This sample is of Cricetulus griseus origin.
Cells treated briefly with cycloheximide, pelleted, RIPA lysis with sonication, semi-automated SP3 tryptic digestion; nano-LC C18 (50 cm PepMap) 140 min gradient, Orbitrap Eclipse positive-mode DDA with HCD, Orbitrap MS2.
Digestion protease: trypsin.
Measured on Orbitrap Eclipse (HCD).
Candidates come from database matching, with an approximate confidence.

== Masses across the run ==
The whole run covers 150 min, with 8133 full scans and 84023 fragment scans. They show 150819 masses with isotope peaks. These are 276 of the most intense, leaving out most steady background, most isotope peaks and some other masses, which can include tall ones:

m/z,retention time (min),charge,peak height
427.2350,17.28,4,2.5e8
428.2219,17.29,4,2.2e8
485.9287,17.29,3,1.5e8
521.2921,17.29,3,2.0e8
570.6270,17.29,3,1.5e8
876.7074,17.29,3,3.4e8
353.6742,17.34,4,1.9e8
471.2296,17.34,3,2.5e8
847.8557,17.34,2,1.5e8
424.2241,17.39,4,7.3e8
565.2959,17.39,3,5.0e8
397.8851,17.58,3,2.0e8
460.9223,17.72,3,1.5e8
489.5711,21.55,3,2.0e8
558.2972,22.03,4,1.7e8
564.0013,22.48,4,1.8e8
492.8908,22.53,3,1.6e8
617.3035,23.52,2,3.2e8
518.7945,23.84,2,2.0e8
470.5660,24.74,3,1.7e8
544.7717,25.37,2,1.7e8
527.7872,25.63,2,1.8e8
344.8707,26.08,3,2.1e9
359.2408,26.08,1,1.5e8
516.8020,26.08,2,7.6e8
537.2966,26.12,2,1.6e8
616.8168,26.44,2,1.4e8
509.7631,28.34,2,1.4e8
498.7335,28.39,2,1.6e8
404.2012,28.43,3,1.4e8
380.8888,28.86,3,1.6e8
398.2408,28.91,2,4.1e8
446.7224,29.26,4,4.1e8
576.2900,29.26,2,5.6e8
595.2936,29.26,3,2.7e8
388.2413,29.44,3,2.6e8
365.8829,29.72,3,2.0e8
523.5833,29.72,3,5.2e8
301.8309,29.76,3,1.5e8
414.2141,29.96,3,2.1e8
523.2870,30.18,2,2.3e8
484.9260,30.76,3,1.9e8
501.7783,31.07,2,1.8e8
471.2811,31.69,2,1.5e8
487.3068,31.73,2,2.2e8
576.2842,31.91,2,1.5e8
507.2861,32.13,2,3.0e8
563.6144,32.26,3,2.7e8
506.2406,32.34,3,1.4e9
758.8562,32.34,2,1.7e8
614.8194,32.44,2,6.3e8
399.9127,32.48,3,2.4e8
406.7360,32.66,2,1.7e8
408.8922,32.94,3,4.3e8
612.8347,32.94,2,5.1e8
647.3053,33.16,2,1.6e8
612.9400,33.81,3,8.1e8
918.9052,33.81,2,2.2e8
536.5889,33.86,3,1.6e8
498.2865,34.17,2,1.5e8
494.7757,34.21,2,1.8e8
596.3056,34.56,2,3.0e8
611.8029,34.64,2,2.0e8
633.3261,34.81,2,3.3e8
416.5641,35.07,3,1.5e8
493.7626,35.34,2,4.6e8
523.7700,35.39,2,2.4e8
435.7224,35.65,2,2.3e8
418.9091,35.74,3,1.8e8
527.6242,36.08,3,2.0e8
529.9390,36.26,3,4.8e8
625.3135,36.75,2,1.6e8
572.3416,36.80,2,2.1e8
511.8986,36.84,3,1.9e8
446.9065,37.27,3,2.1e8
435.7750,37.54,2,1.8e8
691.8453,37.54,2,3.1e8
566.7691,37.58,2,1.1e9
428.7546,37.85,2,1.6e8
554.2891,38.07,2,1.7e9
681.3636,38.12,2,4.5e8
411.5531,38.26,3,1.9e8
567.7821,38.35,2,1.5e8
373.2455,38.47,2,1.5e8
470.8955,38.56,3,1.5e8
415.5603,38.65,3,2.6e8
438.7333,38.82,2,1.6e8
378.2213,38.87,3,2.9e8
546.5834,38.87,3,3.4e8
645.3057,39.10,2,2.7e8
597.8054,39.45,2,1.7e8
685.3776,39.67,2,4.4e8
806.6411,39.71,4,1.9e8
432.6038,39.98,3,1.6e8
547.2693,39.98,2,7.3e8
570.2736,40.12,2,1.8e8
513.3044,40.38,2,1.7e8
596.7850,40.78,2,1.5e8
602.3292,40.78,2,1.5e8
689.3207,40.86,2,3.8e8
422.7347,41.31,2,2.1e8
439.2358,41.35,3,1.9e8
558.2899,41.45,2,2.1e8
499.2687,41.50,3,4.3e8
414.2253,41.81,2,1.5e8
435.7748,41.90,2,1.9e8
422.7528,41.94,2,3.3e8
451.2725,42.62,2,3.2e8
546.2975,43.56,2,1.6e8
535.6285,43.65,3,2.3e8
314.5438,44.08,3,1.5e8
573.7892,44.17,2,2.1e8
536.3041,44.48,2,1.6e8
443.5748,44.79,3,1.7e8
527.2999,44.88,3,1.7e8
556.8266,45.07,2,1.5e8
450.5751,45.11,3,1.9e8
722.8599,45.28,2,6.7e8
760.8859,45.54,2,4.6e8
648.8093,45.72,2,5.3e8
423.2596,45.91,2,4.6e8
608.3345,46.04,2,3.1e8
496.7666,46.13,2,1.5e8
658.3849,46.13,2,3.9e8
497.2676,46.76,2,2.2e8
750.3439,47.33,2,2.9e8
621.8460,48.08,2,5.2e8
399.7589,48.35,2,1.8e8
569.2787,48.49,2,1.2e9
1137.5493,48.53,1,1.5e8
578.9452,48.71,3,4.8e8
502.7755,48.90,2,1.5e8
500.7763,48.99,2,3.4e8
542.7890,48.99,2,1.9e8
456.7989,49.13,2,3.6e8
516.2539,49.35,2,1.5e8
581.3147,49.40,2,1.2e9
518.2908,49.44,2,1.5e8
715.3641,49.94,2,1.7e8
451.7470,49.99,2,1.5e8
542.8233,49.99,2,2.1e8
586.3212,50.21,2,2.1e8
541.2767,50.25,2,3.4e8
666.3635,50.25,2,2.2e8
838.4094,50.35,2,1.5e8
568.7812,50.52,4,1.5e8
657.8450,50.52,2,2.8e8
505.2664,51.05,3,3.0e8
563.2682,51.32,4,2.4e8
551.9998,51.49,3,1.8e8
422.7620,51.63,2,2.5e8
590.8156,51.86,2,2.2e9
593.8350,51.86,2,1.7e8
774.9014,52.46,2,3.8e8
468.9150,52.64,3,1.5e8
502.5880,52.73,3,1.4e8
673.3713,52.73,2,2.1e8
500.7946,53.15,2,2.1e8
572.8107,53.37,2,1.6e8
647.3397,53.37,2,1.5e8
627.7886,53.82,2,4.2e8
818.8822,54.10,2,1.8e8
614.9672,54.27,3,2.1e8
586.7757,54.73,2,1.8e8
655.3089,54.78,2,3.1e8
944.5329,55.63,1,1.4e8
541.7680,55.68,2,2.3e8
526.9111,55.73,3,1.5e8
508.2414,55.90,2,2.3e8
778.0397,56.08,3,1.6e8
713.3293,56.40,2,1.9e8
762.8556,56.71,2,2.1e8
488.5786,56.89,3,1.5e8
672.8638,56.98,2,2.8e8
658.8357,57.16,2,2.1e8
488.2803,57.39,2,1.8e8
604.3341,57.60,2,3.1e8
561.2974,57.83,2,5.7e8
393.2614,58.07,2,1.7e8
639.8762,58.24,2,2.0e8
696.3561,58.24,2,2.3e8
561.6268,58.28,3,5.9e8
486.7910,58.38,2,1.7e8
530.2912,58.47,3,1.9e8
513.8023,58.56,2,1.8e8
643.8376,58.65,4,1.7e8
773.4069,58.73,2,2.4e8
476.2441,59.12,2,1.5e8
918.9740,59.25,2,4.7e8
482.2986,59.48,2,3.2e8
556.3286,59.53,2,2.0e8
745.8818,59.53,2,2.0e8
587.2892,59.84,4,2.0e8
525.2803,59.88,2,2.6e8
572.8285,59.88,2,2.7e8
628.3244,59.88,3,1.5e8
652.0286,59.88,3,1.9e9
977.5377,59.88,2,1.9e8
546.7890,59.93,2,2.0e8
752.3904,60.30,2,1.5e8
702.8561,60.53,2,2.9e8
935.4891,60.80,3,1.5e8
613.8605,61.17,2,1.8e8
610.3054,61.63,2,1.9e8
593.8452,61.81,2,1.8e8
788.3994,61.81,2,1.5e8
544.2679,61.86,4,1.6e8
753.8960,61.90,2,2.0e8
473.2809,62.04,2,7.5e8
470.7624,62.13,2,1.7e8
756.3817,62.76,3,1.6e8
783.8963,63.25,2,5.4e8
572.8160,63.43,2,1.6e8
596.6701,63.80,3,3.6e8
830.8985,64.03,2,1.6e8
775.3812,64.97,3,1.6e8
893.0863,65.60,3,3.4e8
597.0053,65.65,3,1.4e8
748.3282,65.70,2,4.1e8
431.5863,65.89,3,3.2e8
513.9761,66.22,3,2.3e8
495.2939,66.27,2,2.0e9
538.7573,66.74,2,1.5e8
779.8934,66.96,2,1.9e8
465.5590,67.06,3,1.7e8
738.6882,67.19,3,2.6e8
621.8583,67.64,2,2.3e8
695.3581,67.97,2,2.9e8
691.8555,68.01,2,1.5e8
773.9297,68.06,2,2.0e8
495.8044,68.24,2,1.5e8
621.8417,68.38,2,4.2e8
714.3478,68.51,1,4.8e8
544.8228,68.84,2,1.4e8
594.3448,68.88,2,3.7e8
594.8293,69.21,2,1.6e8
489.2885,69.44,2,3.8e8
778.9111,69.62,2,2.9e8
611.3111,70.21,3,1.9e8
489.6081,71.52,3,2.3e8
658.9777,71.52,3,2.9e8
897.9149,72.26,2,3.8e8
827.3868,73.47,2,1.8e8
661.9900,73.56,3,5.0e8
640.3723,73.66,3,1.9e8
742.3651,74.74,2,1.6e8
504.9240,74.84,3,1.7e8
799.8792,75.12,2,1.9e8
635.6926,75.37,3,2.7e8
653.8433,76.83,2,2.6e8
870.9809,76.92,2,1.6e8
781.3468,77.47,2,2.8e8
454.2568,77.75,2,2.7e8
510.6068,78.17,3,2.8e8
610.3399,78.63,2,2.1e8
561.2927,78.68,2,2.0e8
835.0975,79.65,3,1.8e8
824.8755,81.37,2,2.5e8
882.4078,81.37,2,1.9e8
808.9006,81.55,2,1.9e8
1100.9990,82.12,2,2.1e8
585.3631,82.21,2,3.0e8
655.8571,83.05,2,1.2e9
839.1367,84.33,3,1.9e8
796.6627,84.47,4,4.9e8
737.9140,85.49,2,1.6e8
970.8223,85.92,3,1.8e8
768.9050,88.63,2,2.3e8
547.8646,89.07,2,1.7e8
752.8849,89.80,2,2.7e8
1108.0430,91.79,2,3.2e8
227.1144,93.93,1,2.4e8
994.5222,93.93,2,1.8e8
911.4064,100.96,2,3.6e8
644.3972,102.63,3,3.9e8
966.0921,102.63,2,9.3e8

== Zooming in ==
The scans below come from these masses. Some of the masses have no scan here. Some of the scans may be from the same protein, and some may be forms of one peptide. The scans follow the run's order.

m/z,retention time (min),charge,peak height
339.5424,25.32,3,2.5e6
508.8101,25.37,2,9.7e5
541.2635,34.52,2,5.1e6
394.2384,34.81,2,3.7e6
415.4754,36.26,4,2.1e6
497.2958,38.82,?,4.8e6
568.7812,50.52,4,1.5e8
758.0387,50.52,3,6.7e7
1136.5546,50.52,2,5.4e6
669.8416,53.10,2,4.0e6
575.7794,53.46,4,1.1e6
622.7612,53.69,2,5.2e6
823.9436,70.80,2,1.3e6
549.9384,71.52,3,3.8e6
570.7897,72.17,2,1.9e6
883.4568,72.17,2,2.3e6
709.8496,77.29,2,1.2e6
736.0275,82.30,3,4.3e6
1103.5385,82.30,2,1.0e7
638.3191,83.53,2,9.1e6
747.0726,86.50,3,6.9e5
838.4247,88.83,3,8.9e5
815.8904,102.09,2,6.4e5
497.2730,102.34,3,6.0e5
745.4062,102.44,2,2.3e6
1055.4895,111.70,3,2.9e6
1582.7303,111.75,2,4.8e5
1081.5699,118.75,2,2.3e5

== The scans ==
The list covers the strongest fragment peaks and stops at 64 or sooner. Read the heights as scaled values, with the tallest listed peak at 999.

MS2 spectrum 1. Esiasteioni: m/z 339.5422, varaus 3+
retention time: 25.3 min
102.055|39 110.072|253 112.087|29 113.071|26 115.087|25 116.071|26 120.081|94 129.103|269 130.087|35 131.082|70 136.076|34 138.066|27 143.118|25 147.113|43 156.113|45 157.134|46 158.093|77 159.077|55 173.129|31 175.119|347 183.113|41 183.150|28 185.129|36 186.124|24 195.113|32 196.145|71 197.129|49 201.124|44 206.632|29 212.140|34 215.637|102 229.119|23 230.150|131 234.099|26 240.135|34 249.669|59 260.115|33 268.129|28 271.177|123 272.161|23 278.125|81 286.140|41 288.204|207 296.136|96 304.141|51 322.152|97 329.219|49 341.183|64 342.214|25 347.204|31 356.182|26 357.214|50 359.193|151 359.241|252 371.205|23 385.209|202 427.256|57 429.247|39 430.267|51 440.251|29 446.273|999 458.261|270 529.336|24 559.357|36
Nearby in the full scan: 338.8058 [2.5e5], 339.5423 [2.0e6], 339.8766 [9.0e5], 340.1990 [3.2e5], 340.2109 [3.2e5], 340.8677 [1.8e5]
Peak annotations:
- immonium E, 102.055
- immonium R-NH3, 112.087
- internal SA-CO, 131.082
- internal AI-CO, 157.134
- y1-NH3, 158.093
- internal SA, 159.077
- internal IS-CO, 173.129
- y1, 175.119
- internal IS-H2O, 183.113
- internal AI, 185.129
- internal IS, 201.124
- b2-H2O, 212.140
- internal EV, 229.119
- b2, 230.150
- y2-NH3, 271.177
- internal ISA, 272.161
- y2, 288.204
- b3-H2O, 341.183
- y3-NH3, 342.214
- internal KEV, 357.214
- b3, 359.193
- y3, 359.241
- y4-NH3, 429.247
- a4, 430.267
- b4-H2O, 440.251
- y4, 446.273
- b4, 458.261
- y5, 559.357
Best match: TKEVISAIR - very strong, 99%
Protein: Squalene synthase (Fdft1, G3H0L7)

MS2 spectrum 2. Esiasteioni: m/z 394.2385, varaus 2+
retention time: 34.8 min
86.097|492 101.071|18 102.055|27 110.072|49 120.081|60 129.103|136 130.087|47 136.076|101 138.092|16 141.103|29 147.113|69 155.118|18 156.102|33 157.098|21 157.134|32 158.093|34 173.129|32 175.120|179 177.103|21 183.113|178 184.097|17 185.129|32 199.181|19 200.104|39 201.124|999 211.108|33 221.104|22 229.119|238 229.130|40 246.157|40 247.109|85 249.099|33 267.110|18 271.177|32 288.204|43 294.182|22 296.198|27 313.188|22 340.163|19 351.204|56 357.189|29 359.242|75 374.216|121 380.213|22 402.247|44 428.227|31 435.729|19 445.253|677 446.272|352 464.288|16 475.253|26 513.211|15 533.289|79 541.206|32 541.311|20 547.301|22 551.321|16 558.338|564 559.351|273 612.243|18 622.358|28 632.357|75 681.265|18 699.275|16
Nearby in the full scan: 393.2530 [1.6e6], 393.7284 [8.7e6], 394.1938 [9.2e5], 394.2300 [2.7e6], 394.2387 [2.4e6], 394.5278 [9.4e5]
Compared with scan 1, this peptide measures about 229.14 Da lighter. Recurring here: that scan's y1, y2, y3 and y4. Shifted by that mass: that scan's b4 to 229.119 (b2 here).
Peak annotations:
- immonium L/I, 86.097
- a1, 102.055
- internal AI-CO, 157.134
- y1-NH3, 158.093
- y1, 175.120
- internal AI, 185.129
- a2, 201.124
- b2-H2O, 211.108
- b2, 229.119
- y2-NH3, 271.177
- y2, 288.204
- y3, 359.242
- y4, 446.272
Best match: EVISAIR - strong, 95%
Protein: Squalene synthase (Fdft1, G3H0L7)
Probable co-eluting peptide: EYEHASLGFK, charge 3, m/z 394.19; its peaks: y1 147.113, y2 294.182, y3 351.204, y4 464.288, y5 551.321, y6 622.358

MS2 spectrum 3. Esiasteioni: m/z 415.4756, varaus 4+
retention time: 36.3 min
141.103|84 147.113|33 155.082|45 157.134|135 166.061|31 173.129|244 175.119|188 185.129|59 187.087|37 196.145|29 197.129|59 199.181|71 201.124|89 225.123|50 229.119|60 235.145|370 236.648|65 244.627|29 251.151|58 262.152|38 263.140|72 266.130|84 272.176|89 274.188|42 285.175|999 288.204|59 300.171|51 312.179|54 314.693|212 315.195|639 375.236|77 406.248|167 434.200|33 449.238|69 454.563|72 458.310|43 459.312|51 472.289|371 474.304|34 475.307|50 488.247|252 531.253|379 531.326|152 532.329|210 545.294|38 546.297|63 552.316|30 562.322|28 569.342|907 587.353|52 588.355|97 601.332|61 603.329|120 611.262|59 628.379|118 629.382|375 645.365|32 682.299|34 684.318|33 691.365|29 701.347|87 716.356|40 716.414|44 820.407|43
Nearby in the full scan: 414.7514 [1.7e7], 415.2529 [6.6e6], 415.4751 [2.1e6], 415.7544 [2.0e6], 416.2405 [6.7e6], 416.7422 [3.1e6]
Peak annotations:
- a2, 157.134
- y1, 175.119
- b2, 185.129
- y3 2+, 225.123
- y2, 312.179
- y3, 449.238
- y10 3+, 454.563
- y4-NH3, 545.294
- y4, 562.322
- y5, 691.365
- y6, 820.407
Best match: AIIHQYIEEIHHR - strong, 90%
Protein: Squalene synthase (Fdft1, G3H0L7)

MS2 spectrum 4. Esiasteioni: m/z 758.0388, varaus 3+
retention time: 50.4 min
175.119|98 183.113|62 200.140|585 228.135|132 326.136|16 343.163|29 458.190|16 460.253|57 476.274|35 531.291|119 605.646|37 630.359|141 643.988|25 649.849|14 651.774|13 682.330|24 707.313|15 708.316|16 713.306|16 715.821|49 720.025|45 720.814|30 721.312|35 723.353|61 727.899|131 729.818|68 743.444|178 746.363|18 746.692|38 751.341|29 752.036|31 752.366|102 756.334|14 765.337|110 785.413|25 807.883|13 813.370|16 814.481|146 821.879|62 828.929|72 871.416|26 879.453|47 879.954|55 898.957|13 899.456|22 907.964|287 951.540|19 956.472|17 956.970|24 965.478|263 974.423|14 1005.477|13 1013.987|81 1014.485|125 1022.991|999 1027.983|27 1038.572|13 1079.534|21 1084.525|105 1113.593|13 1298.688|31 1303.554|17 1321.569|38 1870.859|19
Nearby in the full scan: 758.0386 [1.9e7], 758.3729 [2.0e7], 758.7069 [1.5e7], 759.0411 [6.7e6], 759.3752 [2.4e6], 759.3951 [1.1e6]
Peak annotations:
- y1, 175.119
- a2, 200.140
- b2, 228.135
- b3-NH3, 326.136
- b3, 343.163
- b4, 458.190
- y4, 460.253
- y9 2+, 476.274
- y5, 531.291
- y6, 630.359
- y18 3+, 643.988
- y12 2+, 649.849
- y19 3+, 682.330
- y20 3+, 720.025
- b13-H2O 2+, 720.814
- b13-NH3 2+, 721.312
- y13 2+, 727.899
- b13 2+, 729.818
- y7, 743.444
- precursor-H2O 3+, 752.036
- precursor-NH3 3+, 752.366
- b14-H2O 2+, 756.334
- b14 2+, 765.337
- y14 2+, 785.413
- b15-NH3 2+, 813.370
- y8, 814.481
- b15 2+, 821.879
- y15 2+, 828.929
- b16 2+, 871.416
- y16 2+, 879.453
- y16 2+ iso1, 879.954
- y17-H2O 2+, 898.957
- y17-NH3 2+, 899.456
- y17 2+, 907.964
- y9, 951.540
- y18-H2O 2+, 956.472
- y18-NH3 2+, 956.970
- y18 2+, 965.478
- b9, 974.423
- y19-H2O 2+, 1013.987
- y19-NH3 2+, 1014.485
- y19 2+, 1022.991
- y10, 1038.572
- y20 2+, 1079.534
- y12, 1298.688
- b12-H2O, 1303.554
- b12, 1321.569
Best match: NIDDGTSDRPYSHALVAGIDR - very strong, 99%
Protein: 60S ribosomal protein L27 (Rpl27, A0A3L7H935)

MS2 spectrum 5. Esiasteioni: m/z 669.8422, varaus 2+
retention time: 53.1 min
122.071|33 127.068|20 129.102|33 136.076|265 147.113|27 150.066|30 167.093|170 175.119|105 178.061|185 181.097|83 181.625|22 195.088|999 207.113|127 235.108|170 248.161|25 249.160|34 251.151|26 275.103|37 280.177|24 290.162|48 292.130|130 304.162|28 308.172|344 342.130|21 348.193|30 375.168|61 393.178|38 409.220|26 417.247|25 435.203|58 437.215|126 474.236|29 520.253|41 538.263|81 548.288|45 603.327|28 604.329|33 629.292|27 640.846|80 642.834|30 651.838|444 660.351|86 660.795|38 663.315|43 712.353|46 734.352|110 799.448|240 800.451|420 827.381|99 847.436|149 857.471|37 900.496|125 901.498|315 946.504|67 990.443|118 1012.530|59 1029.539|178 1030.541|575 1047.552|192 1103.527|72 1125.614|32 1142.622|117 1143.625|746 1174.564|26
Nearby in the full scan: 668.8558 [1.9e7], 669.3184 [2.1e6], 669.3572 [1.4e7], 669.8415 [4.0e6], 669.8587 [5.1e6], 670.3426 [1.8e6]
Peak annotations:
- y1-H2O, 129.102
- immonium Y, 136.076
- y1, 147.113
- b2-NH3, 275.103
- b2, 292.130
- b3-H2O, 375.168
- b3, 393.178
- y3, 435.203
- b4-H2O, 474.236
- y4, 548.288
- y5, 663.315
- y6, 734.352
- y7, 847.436
- y8, 946.504
- y9-H2O, 1029.539
- y9, 1047.552
- b10-H2O, 1174.564
Best match: YQTVIADIC(+57.02)QK - very strong, 99%
Protein: Squalene synthase (Fdft1, G3H0L7)
Probable co-eluting peptide: GHLETPVWIER, charge 2, m/z 668.85; its peaks: y1 175.119, b2 195.088, y2 304.162, b3 308.172, y3 417.247, b4 437.215, b5 538.263, y4 603.327, y6 799.448, y7 900.496, y9 1142.622

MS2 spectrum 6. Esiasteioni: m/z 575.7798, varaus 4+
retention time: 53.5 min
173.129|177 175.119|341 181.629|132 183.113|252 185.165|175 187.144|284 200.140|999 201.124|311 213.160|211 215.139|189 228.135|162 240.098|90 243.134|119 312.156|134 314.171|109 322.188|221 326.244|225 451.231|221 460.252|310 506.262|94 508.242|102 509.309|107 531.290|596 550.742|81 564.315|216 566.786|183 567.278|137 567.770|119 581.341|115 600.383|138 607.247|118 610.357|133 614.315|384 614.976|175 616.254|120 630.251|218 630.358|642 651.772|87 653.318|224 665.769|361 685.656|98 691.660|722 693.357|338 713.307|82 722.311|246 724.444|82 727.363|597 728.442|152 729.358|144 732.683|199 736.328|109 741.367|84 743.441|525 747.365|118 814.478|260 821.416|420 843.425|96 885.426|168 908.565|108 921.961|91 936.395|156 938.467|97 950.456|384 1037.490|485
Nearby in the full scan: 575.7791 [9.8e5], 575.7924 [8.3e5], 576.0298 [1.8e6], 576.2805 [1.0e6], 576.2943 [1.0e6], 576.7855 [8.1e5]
Peak annotations:
- y1, 175.119
- a2, 200.140
- b2, 228.135
- internal HAL, 322.188
- y4, 460.252
- y5, 531.290
- y17 3+, 614.976
- b6, 616.254
- y6, 630.358
- y18 3+, 653.318
- y19 3+, 691.660
- y20 3+, 729.358
- y7, 743.441
- y8, 814.478
- y17 2+, 921.961
Best match: NIDDGTSDRPYS(+27.99)HALVAGIDR - very weak, 35%; NIDDGTS(+27.99)DRPYSHALVAGIDR - very weak, 35%; NIDDGT(+27.99)SDRPYSHALVAGIDR - very weak, 10%
These differ only in where the modification sits.
Protein: 60S ribosomal protein L27 (Rpl27, A0A3L7H935)

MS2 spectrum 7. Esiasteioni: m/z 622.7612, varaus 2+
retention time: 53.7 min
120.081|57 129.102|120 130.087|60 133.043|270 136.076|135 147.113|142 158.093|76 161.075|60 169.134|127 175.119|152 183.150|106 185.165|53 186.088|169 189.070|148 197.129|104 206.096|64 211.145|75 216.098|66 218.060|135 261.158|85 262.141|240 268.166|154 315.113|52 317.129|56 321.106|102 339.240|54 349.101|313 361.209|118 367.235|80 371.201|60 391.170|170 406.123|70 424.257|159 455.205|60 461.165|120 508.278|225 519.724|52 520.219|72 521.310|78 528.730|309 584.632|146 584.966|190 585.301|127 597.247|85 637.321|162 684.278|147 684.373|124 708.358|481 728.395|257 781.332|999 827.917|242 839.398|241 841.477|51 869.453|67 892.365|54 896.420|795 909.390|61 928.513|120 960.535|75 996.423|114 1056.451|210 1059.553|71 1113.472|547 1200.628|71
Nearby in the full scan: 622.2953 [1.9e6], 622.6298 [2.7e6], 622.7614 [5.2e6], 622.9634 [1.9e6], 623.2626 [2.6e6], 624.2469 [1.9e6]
Peak annotations:
- immonium F, 120.081
- y1-H2O, 129.102
- y1-NH3, 130.087
- immonium C(cam), 133.043
- y1, 147.113
- a2, 161.075
- b2, 189.070
- internal GC(+57.02), 218.060
- y2, 262.141
- a3, 321.106
- b3, 349.101
- y3, 361.209
- b4, 406.123
- y4, 508.278
- y9-H2O 2+, 519.724
- y9-NH3 2+, 520.219
- y9 2+, 528.730
- y5, 637.321
- y6, 708.358
- y7, 839.398
- y8, 896.420
- y9, 1056.451
- y10, 1113.472
Best match: MGC(+57.02)GMAEFVDK - very strong, 99%
Protein: Squalene synthase (Fdft1, G3H0L7)

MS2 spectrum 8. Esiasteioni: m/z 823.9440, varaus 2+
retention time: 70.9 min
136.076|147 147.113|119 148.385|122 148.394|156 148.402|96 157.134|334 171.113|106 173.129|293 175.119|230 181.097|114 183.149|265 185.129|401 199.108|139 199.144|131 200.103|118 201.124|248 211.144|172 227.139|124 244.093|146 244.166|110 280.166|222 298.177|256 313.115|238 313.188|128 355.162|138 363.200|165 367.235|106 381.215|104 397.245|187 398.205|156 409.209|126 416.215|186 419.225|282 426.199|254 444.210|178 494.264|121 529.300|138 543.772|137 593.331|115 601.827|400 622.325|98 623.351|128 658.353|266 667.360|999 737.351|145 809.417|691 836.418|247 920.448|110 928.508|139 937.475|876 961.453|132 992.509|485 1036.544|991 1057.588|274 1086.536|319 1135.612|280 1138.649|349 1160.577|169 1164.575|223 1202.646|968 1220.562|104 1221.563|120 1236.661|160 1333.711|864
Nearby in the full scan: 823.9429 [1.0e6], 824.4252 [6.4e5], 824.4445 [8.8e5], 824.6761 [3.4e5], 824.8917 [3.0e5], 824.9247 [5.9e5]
Peak annotations:
- a2, 157.134
- internal PT-CO, 171.113
- internal TV-CO, 173.129
- y1, 175.119
- internal PT-H2O, 181.097
- b2, 185.129
- internal PT, 199.108
- internal VV, 199.144
- internal TV, 201.124
- internal PTV-H2O, 280.166
- internal PTV, 298.177
- y3, 363.200
- internal PTVV, 397.245
- b5-H2O, 494.264
- b6-H2O, 593.331
- y5, 623.351
- y12-H2O 2+, 658.353
- y12 2+, 667.360
- y7, 809.417
- y8-NH3, 920.448
- y8, 937.475
- y9, 1036.544
- y10, 1135.612
- y11, 1236.661
- y12, 1333.711
Best match: ALEPTVVQGEFITSR - very strong, 99%
Protein: DNA polymerase subunit gamma-1 (Polg, A0A9J7FQS9)

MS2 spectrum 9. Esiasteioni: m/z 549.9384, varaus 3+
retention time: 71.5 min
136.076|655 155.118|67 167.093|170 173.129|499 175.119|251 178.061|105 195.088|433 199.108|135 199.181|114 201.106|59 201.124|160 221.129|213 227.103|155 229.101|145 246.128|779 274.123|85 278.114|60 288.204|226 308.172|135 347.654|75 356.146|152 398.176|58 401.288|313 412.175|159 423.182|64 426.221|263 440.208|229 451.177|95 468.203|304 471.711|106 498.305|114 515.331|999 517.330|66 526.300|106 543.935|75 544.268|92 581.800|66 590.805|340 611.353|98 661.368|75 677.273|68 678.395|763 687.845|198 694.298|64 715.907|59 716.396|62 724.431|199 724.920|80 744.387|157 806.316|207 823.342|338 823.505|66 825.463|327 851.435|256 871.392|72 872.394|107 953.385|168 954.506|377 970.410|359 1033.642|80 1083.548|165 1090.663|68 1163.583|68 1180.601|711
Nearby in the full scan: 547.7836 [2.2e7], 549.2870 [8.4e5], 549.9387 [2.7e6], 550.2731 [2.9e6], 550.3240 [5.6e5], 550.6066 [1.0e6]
Peak annotations:
- immonium Y, 136.076
- internal GH-CO, 167.093
- y1, 175.119
- internal GH, 195.088
- internal PE-CO, 199.108
- internal PE, 227.103
- a2, 246.128
- b2, 274.123
- internal YN, 278.114
- y2, 288.204
- internal LGH, 308.172
- b6 2+, 347.654
- internal PEE, 356.146
- y3, 401.288
- b7 2+, 412.175
- a4, 440.208
- b4, 468.203
- y4-NH3, 498.305
- y4, 515.331
- precursor-H2O 3+, 543.935
- precursor-H2O 3+ iso1, 544.268
- y9-H2O 2+, 581.800
- y9 2+, 590.805
- y5-NH3, 661.368
- y5, 678.395
- y11 2+, 687.845
- b6, 694.298
- y12 2+, 744.387
- b7, 823.342
- y6, 825.463
- y7, 954.506
- b8, 970.410
- y8, 1083.548
- y9-NH3, 1163.583
- y9, 1180.601
Best match: C(+57.02)LGHPEEFYNLLR - very strong, 99%
Protein: Squalene synthase (Fdft1, G3H0L7)
Probable co-eluting peptide: TVSGVNGPLVILDHVK, charge 3, m/z 549.99; its peaks: b2 201.124, y5 611.353, y7 823.505, y9 1033.642, y10 1090.663

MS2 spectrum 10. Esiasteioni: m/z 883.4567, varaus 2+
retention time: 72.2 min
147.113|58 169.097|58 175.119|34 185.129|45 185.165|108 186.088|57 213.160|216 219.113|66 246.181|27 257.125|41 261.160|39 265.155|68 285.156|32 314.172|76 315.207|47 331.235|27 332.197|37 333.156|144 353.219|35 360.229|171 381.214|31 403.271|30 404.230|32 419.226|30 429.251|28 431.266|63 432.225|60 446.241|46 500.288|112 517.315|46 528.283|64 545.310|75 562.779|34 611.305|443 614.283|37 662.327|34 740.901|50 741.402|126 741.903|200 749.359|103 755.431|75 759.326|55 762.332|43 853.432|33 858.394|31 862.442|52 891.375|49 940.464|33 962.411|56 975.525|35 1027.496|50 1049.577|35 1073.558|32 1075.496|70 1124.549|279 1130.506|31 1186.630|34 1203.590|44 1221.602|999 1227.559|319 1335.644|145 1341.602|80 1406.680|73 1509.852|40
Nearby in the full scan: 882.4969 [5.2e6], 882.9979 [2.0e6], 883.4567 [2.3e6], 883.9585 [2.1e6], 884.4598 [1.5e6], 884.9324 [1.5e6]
Peak annotations:
- y1, 147.113
- a2, 185.165
- internal AN, 186.088
- b2, 213.160
- internal FA, 219.113
- internal LF, 261.160
- y3, 331.235
- internal LFA, 332.197
- internal FAN, 333.156
- b3, 360.229
- a4, 403.271
- b4, 431.266
- internal LFAN, 446.241
- a5, 517.315
- b5-NH3, 528.283
- b5, 545.310
- y10 2+, 562.779
- y11 2+, 611.305
- y7, 853.432
- y8, 940.464
- y9, 1027.496
- y10, 1124.549
- y11-H2O, 1203.590
- y11, 1221.602
- y12, 1335.644
- y13, 1406.680
Best match: VLFANPPSSTYEEALK - very strong, 99%
Protein: Regulator of microtubule dynamics protein 1 (Rmdn1, A0A9J7FL53)
Probable co-eluting peptide: AIELNPSNAVYFC(+57.02)NR, charge 2, m/z 884.43; its peaks: y1 175.119, b2 185.129, b3 314.172, y5 759.326, y6 858.394, y9 1130.506, y10 1227.559, y11 1341.602

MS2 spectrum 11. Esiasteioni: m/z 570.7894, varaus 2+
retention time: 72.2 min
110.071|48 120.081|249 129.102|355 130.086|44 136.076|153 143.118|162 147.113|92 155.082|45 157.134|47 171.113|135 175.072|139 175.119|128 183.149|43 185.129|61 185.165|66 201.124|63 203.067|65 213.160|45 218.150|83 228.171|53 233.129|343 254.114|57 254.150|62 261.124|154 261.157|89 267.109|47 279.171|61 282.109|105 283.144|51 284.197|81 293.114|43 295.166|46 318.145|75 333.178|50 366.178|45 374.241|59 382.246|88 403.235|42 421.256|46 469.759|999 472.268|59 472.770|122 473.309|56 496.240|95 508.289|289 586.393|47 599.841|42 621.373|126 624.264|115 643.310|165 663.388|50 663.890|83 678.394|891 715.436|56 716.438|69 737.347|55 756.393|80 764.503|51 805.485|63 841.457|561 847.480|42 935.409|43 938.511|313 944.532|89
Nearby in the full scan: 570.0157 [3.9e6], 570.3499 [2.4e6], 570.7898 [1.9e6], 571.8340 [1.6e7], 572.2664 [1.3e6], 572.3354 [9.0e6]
Peak annotations:
- immonium F, 120.081
- immonium Y, 136.076
- a2, 175.072
- y1, 175.119
- internal LS, 201.124
- b2, 203.067
- internal PY-CO, 233.129
- internal PY, 261.124
- b3-H2O, 282.109
- internal PYG, 318.145
- y3, 421.256
- y8 2+, 469.759
- y4, 508.289
- y5, 621.373
- y6, 678.394
- y7, 841.457
- y8, 938.511
Best match: DSPYGLSFVR - very strong, 99%
Protein: DNA repair protein XRCC1 (XRCC1, O54935)
Probable co-eluting peptide: VAIVKPGVPMEIVLNK, charge 3, m/z 569.68; its peaks: y1 147.113, b2 171.113, y2 261.157, b3 284.197, y3 374.241, y4 473.309, y5 586.393, y6 715.436, b8 764.503

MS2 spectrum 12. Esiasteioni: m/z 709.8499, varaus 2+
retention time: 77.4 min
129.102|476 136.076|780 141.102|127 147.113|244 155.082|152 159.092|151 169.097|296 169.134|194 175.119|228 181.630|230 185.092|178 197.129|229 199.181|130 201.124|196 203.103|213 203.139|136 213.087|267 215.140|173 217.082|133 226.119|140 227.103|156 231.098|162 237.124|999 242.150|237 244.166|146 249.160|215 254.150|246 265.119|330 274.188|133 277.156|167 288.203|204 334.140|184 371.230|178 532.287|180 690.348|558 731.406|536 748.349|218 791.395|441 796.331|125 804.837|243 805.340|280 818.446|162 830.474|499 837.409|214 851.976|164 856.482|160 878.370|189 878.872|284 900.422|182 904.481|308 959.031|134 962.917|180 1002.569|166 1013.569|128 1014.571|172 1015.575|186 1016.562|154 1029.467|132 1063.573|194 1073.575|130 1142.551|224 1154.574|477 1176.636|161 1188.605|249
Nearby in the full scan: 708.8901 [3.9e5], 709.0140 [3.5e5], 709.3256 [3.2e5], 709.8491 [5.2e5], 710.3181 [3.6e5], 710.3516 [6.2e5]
Peak annotations:
- immonium W, 159.092
- y1, 175.119
- a2, 203.103
- b2-H2O, 213.087
- b2, 231.098
- y2, 288.203
- y6, 731.406
- y7, 830.474
- y8, 1016.562
- y9, 1073.575
- y10, 1188.605
Best match: TEDGWVSLQDLR - very strong, 99%
Protein: DNA polymerase subunit gamma-1 (Polg, A0A9J7FQS9)

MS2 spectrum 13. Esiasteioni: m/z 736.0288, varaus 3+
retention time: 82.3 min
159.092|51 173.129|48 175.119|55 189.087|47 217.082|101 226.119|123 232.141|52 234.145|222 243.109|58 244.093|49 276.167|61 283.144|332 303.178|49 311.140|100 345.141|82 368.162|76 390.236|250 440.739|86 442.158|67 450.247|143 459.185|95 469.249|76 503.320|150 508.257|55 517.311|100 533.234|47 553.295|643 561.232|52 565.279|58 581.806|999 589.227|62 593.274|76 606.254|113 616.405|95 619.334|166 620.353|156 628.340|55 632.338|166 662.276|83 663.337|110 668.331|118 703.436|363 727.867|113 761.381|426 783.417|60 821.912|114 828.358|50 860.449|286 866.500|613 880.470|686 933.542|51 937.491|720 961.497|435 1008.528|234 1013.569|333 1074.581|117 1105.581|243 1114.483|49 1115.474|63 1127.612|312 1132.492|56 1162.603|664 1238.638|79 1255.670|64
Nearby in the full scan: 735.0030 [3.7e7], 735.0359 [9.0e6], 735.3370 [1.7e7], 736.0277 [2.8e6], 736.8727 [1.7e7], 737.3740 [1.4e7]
Peak annotations:
- immonium W, 159.092
- y1, 175.119
- y2, 276.167
- y4, 517.311
- y5, 632.338
- y6, 761.381
- b7-NH3, 828.358
- y7, 860.449
- y8, 961.497
- y9, 1074.581
- b10-H2O, 1114.483
- b10-NH3, 1115.474
- b10, 1132.492
Best match: WNTDNTLGTEITVEDQLTR - strong, 90%
Protein: Non-selective voltage-gated ion channel VDAC1 (Vdac1, A0A9J7JQ06)
Probable co-eluting peptide: FYGPAGPYGIFAGR, charge 2, m/z 736.87; its peaks: y2 232.141, y3 303.178, b2 311.140, b3 368.162, y4 450.247, b6 593.274, y6 620.353, y7 783.417, y8 880.470, y9 937.491, y10 1008.528, y11 1105.581, y12 1162.603

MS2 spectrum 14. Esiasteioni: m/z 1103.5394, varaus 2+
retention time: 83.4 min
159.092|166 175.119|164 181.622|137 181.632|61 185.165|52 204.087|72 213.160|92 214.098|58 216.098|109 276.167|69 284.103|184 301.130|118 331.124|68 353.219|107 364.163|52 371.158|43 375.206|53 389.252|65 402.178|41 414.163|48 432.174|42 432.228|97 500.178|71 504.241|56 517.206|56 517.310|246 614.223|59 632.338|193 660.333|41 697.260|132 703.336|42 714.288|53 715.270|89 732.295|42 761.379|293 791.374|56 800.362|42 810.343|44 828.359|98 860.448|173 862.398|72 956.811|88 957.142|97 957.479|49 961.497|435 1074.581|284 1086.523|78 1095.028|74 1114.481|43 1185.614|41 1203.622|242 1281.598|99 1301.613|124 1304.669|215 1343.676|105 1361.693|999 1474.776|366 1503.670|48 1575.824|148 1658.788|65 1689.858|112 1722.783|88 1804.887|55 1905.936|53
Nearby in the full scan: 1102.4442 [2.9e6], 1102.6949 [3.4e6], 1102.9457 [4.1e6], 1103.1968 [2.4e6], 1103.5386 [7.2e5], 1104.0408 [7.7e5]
The same neutral mass as scan 13, at another charge. Shared peaks include that scan's y1, y2, y4, y5, y6, y7, y8 and y9.
Peak annotations:
- immonium W, 159.092
- y1, 175.119
- internal NT, 216.098
- y2, 276.167
- b2-NH3, 284.103
- b2, 301.130
- internal NTD, 331.124
- y3, 389.252
- b3, 402.178
- internal TDNT, 432.174
- b4-NH3, 500.178
- b4, 517.206
- y4, 517.310
- b5-NH3, 614.223
- y5, 632.338
- b6-H2O, 714.288
- b6-NH3, 715.270
- b6, 732.295
- y6, 761.379
- b7-NH3, 828.359
- y7, 860.448
- y8, 961.497
- y9, 1074.581
- precursor-NH3 2+, 1095.028
- b10-H2O, 1114.481
- y10-H2O, 1185.614
- y10, 1203.622
- y11, 1304.669
- y12-H2O, 1343.676
- y12, 1361.693
- y13, 1474.776
- y14, 1575.824
- y15, 1689.858
- y16, 1804.887
- y17, 1905.936
Best match: WNTDNTLGTEITVEDQLTR - very strong, 99%
Protein: Non-selective voltage-gated ion channel VDAC1 (Vdac1, A0A9J7JQ06)

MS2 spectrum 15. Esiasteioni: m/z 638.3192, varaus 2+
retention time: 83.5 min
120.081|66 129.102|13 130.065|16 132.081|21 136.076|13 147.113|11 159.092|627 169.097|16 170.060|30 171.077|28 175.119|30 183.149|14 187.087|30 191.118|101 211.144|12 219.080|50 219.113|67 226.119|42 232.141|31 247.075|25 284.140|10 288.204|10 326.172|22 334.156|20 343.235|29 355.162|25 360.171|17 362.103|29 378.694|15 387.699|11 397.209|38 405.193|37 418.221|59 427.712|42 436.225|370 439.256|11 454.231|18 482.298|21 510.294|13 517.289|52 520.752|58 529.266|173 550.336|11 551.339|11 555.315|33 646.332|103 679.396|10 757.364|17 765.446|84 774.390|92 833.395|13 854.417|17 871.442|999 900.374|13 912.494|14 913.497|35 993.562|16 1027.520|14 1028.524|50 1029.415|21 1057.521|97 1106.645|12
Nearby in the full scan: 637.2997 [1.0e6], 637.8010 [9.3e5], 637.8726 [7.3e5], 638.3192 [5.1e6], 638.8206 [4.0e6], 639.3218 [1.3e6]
Peak annotations:
- immonium F, 120.081
- immonium W, 159.092
- y1, 175.119
- a2, 191.118
- b2, 219.113
- internal PQ, 226.119
- y2, 232.141
- internal WP, 284.140
- internal FW, 334.156
- internal PQE, 355.162
- y6-H2O 2+, 378.694
- y6 2+, 387.699
- b3, 405.193
- y3, 418.221
- y7-NH3 2+, 427.712
- y7 2+, 436.225
- internal PQEV, 454.231
- y4, 517.289
- y8-NH3 2+, 520.752
- y8 2+, 529.266
- y5, 646.332
- y6-NH3, 757.364
- y6, 774.390
- y7-NH3, 854.417
- y7, 871.442
- y8, 1057.521
Best match: AFWPQEVWGR - very strong, 99%
Protein: Squalene synthase (Fdft1, G3H0L7)

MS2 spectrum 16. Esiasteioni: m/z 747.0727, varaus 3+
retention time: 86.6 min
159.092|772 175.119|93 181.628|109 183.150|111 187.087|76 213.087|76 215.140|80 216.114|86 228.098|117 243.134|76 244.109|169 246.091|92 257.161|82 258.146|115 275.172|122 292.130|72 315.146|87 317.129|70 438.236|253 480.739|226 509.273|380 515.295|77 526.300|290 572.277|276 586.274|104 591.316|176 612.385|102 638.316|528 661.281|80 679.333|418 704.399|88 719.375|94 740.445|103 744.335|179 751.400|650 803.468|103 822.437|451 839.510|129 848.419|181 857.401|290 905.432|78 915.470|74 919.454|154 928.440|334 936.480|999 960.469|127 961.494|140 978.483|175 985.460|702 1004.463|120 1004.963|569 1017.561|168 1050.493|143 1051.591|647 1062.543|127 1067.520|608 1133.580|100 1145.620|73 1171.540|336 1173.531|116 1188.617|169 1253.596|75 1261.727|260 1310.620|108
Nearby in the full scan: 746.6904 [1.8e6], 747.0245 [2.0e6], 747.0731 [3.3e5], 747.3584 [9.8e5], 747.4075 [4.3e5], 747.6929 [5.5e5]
Peak annotations:
- immonium W, 159.092
- y1, 175.119
- b9-H2O 2+, 480.739
- y9 2+, 526.300
- y5, 612.385
- b6, 679.333
- y6, 740.445
- y7, 839.510
- b9-H2O, 960.469
- b9, 978.483
- y9, 1051.591
- b11, 1188.617
- y11, 1261.727
Best match: HGLWGQPTTPLPDVQLNLPR - strong, 90%
Protein: DNA polymerase subunit gamma-1 (Polg, A0A9J7FQS9)

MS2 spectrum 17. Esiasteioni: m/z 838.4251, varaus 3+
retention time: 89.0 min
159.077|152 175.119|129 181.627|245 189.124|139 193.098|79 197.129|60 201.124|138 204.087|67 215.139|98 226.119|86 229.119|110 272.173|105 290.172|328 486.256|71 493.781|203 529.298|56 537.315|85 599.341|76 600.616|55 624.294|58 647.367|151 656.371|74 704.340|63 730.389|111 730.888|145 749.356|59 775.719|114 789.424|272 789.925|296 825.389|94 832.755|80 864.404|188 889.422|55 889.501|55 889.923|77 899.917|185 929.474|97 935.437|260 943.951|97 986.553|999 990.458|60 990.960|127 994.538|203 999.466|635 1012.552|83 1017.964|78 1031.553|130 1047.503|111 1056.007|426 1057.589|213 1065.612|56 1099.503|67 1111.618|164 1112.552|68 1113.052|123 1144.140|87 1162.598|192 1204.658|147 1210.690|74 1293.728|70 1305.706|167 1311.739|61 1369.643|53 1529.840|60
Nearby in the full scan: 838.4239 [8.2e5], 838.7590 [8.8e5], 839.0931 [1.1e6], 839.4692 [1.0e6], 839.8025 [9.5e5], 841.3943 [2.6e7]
Peak annotations:
- y2, 189.124
- a2, 193.098
- y3, 290.172
- b13 2+, 749.356
- precursor-NH3 3+, 832.755
- b15 2+, 864.404
- b16 2+, 899.917
- b17 2+, 935.437
- b18-H2O 2+, 990.458
- b18-NH3 2+, 990.960
- b18 2+, 999.466
- b19-NH3 2+, 1047.503
- b19 2+, 1056.007
- b20 2+, 1112.552
- b20 2+ iso1, 1113.052
- b12, 1369.643
Best match: GYPAHTEEDKQIQTEAAQLLTGL - strong, 90%
Protein: Regulator of microtubule dynamics protein 1 (Rmdn1, A0A9J7FL53)
Probable co-eluting peptide: VETGVLKPGMVVTFAPVNVTTEVK, charge 3, m/z 839.14; its peaks: b2 229.119, b5 486.256, b6 599.341, y8 889.501, y9 986.553, b10 1012.552, y10 1057.589, b11 1111.618, y11 1204.658, b12 1210.690, y12 1305.706, b13 1311.739, b15 1529.840

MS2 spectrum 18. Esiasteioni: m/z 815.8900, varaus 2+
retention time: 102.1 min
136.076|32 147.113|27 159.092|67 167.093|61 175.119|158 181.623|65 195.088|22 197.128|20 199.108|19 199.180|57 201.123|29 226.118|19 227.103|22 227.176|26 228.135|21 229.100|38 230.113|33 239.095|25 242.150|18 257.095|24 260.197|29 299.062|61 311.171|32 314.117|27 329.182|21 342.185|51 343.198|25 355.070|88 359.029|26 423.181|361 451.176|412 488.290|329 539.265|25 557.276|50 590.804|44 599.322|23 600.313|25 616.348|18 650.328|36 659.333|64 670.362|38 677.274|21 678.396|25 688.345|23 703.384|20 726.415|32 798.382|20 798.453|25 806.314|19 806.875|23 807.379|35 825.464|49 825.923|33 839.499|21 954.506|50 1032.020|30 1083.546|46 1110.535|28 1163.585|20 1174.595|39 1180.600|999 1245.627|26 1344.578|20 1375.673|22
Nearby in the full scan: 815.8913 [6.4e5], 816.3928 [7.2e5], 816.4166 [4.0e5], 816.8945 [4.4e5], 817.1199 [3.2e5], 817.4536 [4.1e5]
Compared with scan 9, the neutral mass is about 17.03 Da lighter. Shared peaks include scan 9's y1, y5, y6, y7, y8, y9 and y9 2+. Shifted by that mass: scan 9's b2 to 257.095, b4 to 451.176, b6 to 677.274, b7 to 806.314.
Peak annotations:
- immonium Y, 136.076
- internal GH-CO, 167.093
- y1, 175.119
- internal GH, 195.088
- internal PE-CO, 199.108
- internal LL-CO, 199.180
- internal PE, 227.103
- internal LL, 227.176
- internal NL, 228.135
- a2, 229.100
- b2, 257.095
- b3, 314.117
- a4, 423.181
- b4, 451.176
- y9 2+, 590.804
- y10-H2O 2+, 650.328
- y10 2+, 659.333
- b6, 677.274
- y5, 678.396
- b7, 806.314
- precursor-H2O 2+, 806.875
- precursor-NH3 2+, 807.379
- y6, 825.464
- y7, 954.506
- y8, 1083.546
- y9, 1180.600
Best match: C(+39.99)LGHPEEFYNLLR - moderate, 75%
Protein: Squalene synthase (Fdft1, G3H0L7), if the peptide is right

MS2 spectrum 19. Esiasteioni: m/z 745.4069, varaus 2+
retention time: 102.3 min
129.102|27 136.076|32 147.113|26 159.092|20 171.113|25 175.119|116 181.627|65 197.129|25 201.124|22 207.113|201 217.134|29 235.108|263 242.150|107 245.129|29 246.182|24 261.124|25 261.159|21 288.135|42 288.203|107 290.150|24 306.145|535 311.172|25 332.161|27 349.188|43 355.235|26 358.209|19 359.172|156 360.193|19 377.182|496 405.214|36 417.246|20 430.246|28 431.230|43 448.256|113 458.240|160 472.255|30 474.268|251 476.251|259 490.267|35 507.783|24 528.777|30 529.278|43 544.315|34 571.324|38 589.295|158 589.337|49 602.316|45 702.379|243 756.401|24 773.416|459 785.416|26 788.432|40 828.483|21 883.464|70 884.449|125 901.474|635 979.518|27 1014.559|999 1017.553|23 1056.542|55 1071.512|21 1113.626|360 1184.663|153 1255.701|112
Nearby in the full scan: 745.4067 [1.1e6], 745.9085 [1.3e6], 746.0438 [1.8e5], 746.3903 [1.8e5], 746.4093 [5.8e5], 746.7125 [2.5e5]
Peak annotations:
- internal AV, 171.113
- y1, 175.119
- a2, 207.113
- b2, 235.108
- internal IQ, 242.150
- b3-H2O, 288.135
- y2, 288.203
- internal FAA, 290.150
- b3, 306.145
- a4, 349.188
- internal AAVI, 355.235
- b4-H2O, 359.172
- b4, 377.182
- y3, 417.246
- a5, 448.256
- b5-H2O, 458.240
- y4, 474.268
- b5, 476.251
- y9 2+, 507.783
- b6-H2O, 571.324
- y5, 589.295
- b6, 589.337
- y6, 702.379
- y7, 773.416
- b8, 788.432
- y8-H2O, 883.464
- y8-NH3, 884.449
- y8, 901.474
- y9, 1014.559
- b11-NH3, 1056.542
- y10, 1113.626
- y11, 1184.663
- y12, 1255.701
Best match: SFAAVIQALDGEIR - very strong, 99%
Protein: Squalene synthase (Fdft1, G3H0L7)

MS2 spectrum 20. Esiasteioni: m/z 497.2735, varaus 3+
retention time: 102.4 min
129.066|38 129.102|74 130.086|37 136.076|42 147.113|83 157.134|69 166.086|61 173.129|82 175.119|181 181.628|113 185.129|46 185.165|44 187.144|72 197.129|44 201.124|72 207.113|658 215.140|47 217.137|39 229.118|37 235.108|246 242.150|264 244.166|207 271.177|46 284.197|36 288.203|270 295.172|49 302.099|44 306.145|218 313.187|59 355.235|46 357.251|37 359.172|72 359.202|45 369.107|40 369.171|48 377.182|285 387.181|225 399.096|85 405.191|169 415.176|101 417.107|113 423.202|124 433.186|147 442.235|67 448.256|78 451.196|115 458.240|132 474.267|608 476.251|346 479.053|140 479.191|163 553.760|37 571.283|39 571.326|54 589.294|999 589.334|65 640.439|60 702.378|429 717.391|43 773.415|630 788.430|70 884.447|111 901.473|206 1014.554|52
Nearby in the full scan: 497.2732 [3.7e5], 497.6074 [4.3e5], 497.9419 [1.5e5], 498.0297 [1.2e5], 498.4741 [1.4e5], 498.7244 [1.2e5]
The same neutral mass as scan 19, at another charge and at about the same time. The peaks in common include that scan's y1, y2, y4, y5, y6, y7, y8 and y9.
Peak annotations:
- internal AL-CO, 157.134
- y1, 175.119
- internal AL, 185.129
- internal LD-CO, 201.124
- a2, 207.113
- internal LD, 229.118
- b2, 235.108
- internal IQ, 242.150
- y2-NH3, 271.177
- internal AVI, 284.197
- y2, 288.203
- internal DGE, 302.099
- b3, 306.145
- internal IQA, 313.187
- internal AAVI, 355.235
- b4-H2O, 359.172
- b4, 377.182
- y8-H2O 2+, 442.235
- a5, 448.256
- b5-H2O, 458.240
- y4, 474.267
- b5, 476.251
- y5-H2O, 571.283
- b6-H2O, 571.326
- y5, 589.294
- b6, 589.334
- y6, 702.378
- b7, 717.391
- y7, 773.415
- b8, 788.430
- y8-NH3, 884.447
- y8, 901.473
- y9, 1014.554
Best match: SFAAVIQALDGEIR - very strong, 99%
Protein: Squalene synthase (Fdft1, G3H0L7)

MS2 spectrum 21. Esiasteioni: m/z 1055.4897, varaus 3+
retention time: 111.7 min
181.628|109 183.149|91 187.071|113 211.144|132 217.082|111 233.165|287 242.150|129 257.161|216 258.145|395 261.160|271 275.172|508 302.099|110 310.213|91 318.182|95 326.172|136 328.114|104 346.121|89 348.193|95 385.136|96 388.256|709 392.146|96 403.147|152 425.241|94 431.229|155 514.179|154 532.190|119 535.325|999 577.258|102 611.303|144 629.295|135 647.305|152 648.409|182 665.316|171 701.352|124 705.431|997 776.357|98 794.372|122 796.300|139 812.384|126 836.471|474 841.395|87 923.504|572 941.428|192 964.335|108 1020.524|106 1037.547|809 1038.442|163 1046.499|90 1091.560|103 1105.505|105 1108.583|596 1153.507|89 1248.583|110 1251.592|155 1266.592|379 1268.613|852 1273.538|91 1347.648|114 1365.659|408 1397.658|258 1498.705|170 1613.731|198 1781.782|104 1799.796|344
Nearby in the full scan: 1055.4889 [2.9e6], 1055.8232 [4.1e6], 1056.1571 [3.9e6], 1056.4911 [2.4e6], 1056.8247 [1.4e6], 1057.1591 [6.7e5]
Peak annotations:
- internal PL-CO, 183.149
- internal GE, 187.071
- internal PL, 211.144
- internal SE, 217.082
- a2, 233.165
- internal LQ, 242.150
- y2-H2O, 257.161
- y2-NH3, 258.145
- b2, 261.160
- y2, 275.172
- internal GED, 302.099
- internal PLV, 310.213
- internal GLF, 318.182
- internal DPL, 326.172
- internal C(+57.02)AN, 346.121
- b3, 348.193
- y3, 388.256
- internal FED, 392.146
- internal GEDT, 403.147
- internal DPLV, 425.241
- b4-H2O, 431.229
- y4, 535.325
- internal PLVGED, 611.303
- b6-H2O, 647.305
- y5, 648.409
- b6, 665.316
- y6, 705.431
- b7-H2O, 794.372
- b7, 812.384
- y7, 836.471
- y8, 923.504
- b8, 941.428
- y9-NH3, 1020.524
- y9, 1037.547
- b9-H2O, 1038.442
- y19-NH3 2+, 1046.499
- y10-NH3, 1091.560
- y10, 1108.583
- b10, 1153.507
- b11-H2O, 1248.583
- y11-NH3, 1251.592
- b11, 1266.592
- y11, 1268.613
- b12-H2O, 1347.648
- b12, 1365.659
- y12, 1397.658
- y13, 1498.705
- y14, 1613.731
- y16-H2O, 1781.782
- y16, 1799.796
Best match: LFSTSEFEDPLVGEDTEC(+57.02)ANSMGLFLQK - very strong, 99%
Protein: Squalene synthase (Fdft1, G3H0L7)

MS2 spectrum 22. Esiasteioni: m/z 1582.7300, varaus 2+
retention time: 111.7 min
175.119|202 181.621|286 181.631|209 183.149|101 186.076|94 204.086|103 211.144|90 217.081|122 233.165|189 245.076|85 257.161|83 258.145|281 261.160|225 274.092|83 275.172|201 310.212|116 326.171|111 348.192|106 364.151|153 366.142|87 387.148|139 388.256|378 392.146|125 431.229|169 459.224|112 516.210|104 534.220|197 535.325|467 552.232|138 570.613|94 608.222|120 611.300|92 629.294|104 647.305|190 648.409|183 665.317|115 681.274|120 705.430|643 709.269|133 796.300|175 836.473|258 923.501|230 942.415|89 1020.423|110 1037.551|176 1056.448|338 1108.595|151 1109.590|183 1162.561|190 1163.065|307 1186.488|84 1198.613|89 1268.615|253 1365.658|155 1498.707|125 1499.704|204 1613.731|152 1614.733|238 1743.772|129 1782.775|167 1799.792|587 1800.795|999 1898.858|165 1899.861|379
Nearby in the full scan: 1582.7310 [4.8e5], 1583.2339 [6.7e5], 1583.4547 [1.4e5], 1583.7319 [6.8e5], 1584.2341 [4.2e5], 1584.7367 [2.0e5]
Same neutral mass as scan 21, at another charge and at about the same time. The peaks in common include that scan's y6, y7, y8, y9, y11, y13, y14 and y16.
Peak annotations:
- internal PL-CO, 183.149
- internal PL, 211.144
- internal SE, 217.081
- a2, 233.165
- internal ED, 245.076
- y2-H2O, 257.161
- y2-NH3, 258.145
- b2, 261.160
- y2, 275.172
- internal PLV, 310.212
- internal DPL, 326.171
- b3, 348.192
- internal SEF, 364.151
- y3, 388.256
- internal FED, 392.146
- b4-H2O, 431.229
- y4, 535.325
- internal PLVGED, 611.300
- b6-H2O, 647.305
- y5, 648.409
- b6, 665.317
- y6, 705.430
- y7, 836.473
- y8, 923.501
- y9, 1037.551
- b9, 1056.448
- y11, 1268.615
- b12, 1365.658
- y13, 1498.707
- y13 iso1, 1499.704
- y14, 1613.731
- y14 iso1, 1614.733
- y16-NH3, 1782.775
- y16, 1799.792
- y16 iso1, 1800.795
- y17, 1898.858
Best match: LFSTSEFEDPLVGEDTEC(+57.02)ANSMGLFLQK - very strong, 99%
Protein: Squalene synthase (Fdft1, G3H0L7)

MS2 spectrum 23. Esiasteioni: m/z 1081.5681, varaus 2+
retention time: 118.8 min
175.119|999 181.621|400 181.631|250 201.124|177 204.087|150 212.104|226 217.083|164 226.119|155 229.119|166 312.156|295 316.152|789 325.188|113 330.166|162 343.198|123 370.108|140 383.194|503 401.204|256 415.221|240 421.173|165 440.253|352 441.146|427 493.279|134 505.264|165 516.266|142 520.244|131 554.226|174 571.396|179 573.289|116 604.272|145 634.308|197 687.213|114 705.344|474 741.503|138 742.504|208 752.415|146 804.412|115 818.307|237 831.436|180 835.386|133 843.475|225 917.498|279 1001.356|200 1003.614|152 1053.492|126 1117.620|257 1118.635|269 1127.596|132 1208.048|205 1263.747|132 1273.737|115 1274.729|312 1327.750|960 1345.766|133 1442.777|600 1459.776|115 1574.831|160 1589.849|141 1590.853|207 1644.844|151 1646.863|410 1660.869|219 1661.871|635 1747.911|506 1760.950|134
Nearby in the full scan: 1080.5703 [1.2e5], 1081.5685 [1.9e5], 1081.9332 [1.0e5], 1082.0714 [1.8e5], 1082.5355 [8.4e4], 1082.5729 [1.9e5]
Peak annotations:
- b2, 217.083
- b3, 316.152
- internal VAET, 401.204
- b4, 415.221
- internal TGFD, 421.173
- y4, 505.264
- b5, 516.266
- b6, 573.289
- y5, 634.308
- y6, 705.344
- y7, 804.412
- b8, 835.386
- y8, 917.498
- y10, 1117.620
- y12, 1327.750
- y13, 1442.777
- y14, 1589.849
- y14 iso1, 1590.853
- y15, 1646.863
- y16, 1747.911
Best match: TDVVTGFDPLSLLVAETEQK - very strong, 99%
Protein: C-myc promoter-binding protein (Dennd4a, A0A9J7FV23)

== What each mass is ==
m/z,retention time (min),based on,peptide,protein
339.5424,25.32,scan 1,TKEVISAIR,Fdft1
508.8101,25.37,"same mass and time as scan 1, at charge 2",TKEVISAIR,Fdft1
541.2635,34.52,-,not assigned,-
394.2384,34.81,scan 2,EVISAIR,Fdft1
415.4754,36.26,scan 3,AIIHQYIEEIHHR,Fdft1
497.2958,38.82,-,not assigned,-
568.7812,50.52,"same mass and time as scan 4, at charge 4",NIDDGTSDRPYSHALVAGIDR,Rpl27
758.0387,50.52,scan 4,NIDDGTSDRPYSHALVAGIDR,Rpl27
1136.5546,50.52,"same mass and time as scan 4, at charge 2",NIDDGTSDRPYSHALVAGIDR,Rpl27
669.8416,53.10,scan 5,YQTVIADIC(+57.02)QK,Fdft1
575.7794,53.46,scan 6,NIDDGTSDRPYS(+27.99)HALVAGIDR (site uncertain),Rpl27
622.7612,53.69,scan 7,MGC(+57.02)GMAEFVDK,Fdft1
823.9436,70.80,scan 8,ALEPTVVQGEFITSR,Polg
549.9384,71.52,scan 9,C(+57.02)LGHPEEFYNLLR,Fdft1
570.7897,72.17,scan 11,DSPYGLSFVR,XRCC1
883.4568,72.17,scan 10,VLFANPPSSTYEEALK,Rmdn1
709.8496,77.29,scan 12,TEDGWVSLQDLR,Polg
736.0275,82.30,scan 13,WNTDNTLGTEITVEDQLTR,Vdac1
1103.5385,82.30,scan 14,WNTDNTLGTEITVEDQLTR,Vdac1
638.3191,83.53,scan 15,AFWPQEVWGR,Fdft1
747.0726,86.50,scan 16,HGLWGQPTTPLPDVQLNLPR,Polg
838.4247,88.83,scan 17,GYPAHTEEDKQIQTEAAQLLTGL,Rmdn1
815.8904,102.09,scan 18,C(+39.99)LGHPEEFYNLLR (uncertain),"Fdft1, if the peptide is right"
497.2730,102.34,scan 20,SFAAVIQALDGEIR,Fdft1
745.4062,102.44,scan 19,SFAAVIQALDGEIR,Fdft1
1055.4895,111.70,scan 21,LFSTSEFEDPLVGEDTEC(+57.02)ANSMGLFLQK,Fdft1
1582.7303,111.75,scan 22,LFSTSEFEDPLVGEDTEC(+57.02)ANSMGLFLQK,Fdft1
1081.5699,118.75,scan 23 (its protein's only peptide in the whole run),TDVVTGFDPLSLLVAETEQK,Dennd4a (rests on one peptide)

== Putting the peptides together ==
- Scans 1, 2, 3, 5, 7, 9, 15, 19, 20, 21 and 22: 9 peptides of Squalene synthase (Fdft1, G3H0L7). These scans cover residues 6-18, 53-66, 139-160, 186-213, 229-238, 336-348 and 359-367 of its 417 residues. Scan 18 may belong here too.
- Scans 8, 12 and 16: 3 peptides of DNA polymerase subunit gamma-1 (Polg, A0A9J7FQS9). These scans cover residues 93-112, 1008-1019 and 1075-1089 of its 1232 residues.
- Scans 10 and 17: 2 peptides of Regulator of microtubule dynamics protein 1 (Rmdn1, A0A9J7FL53). These scans cover residues 231-246 and 288-310 of its 310 residues.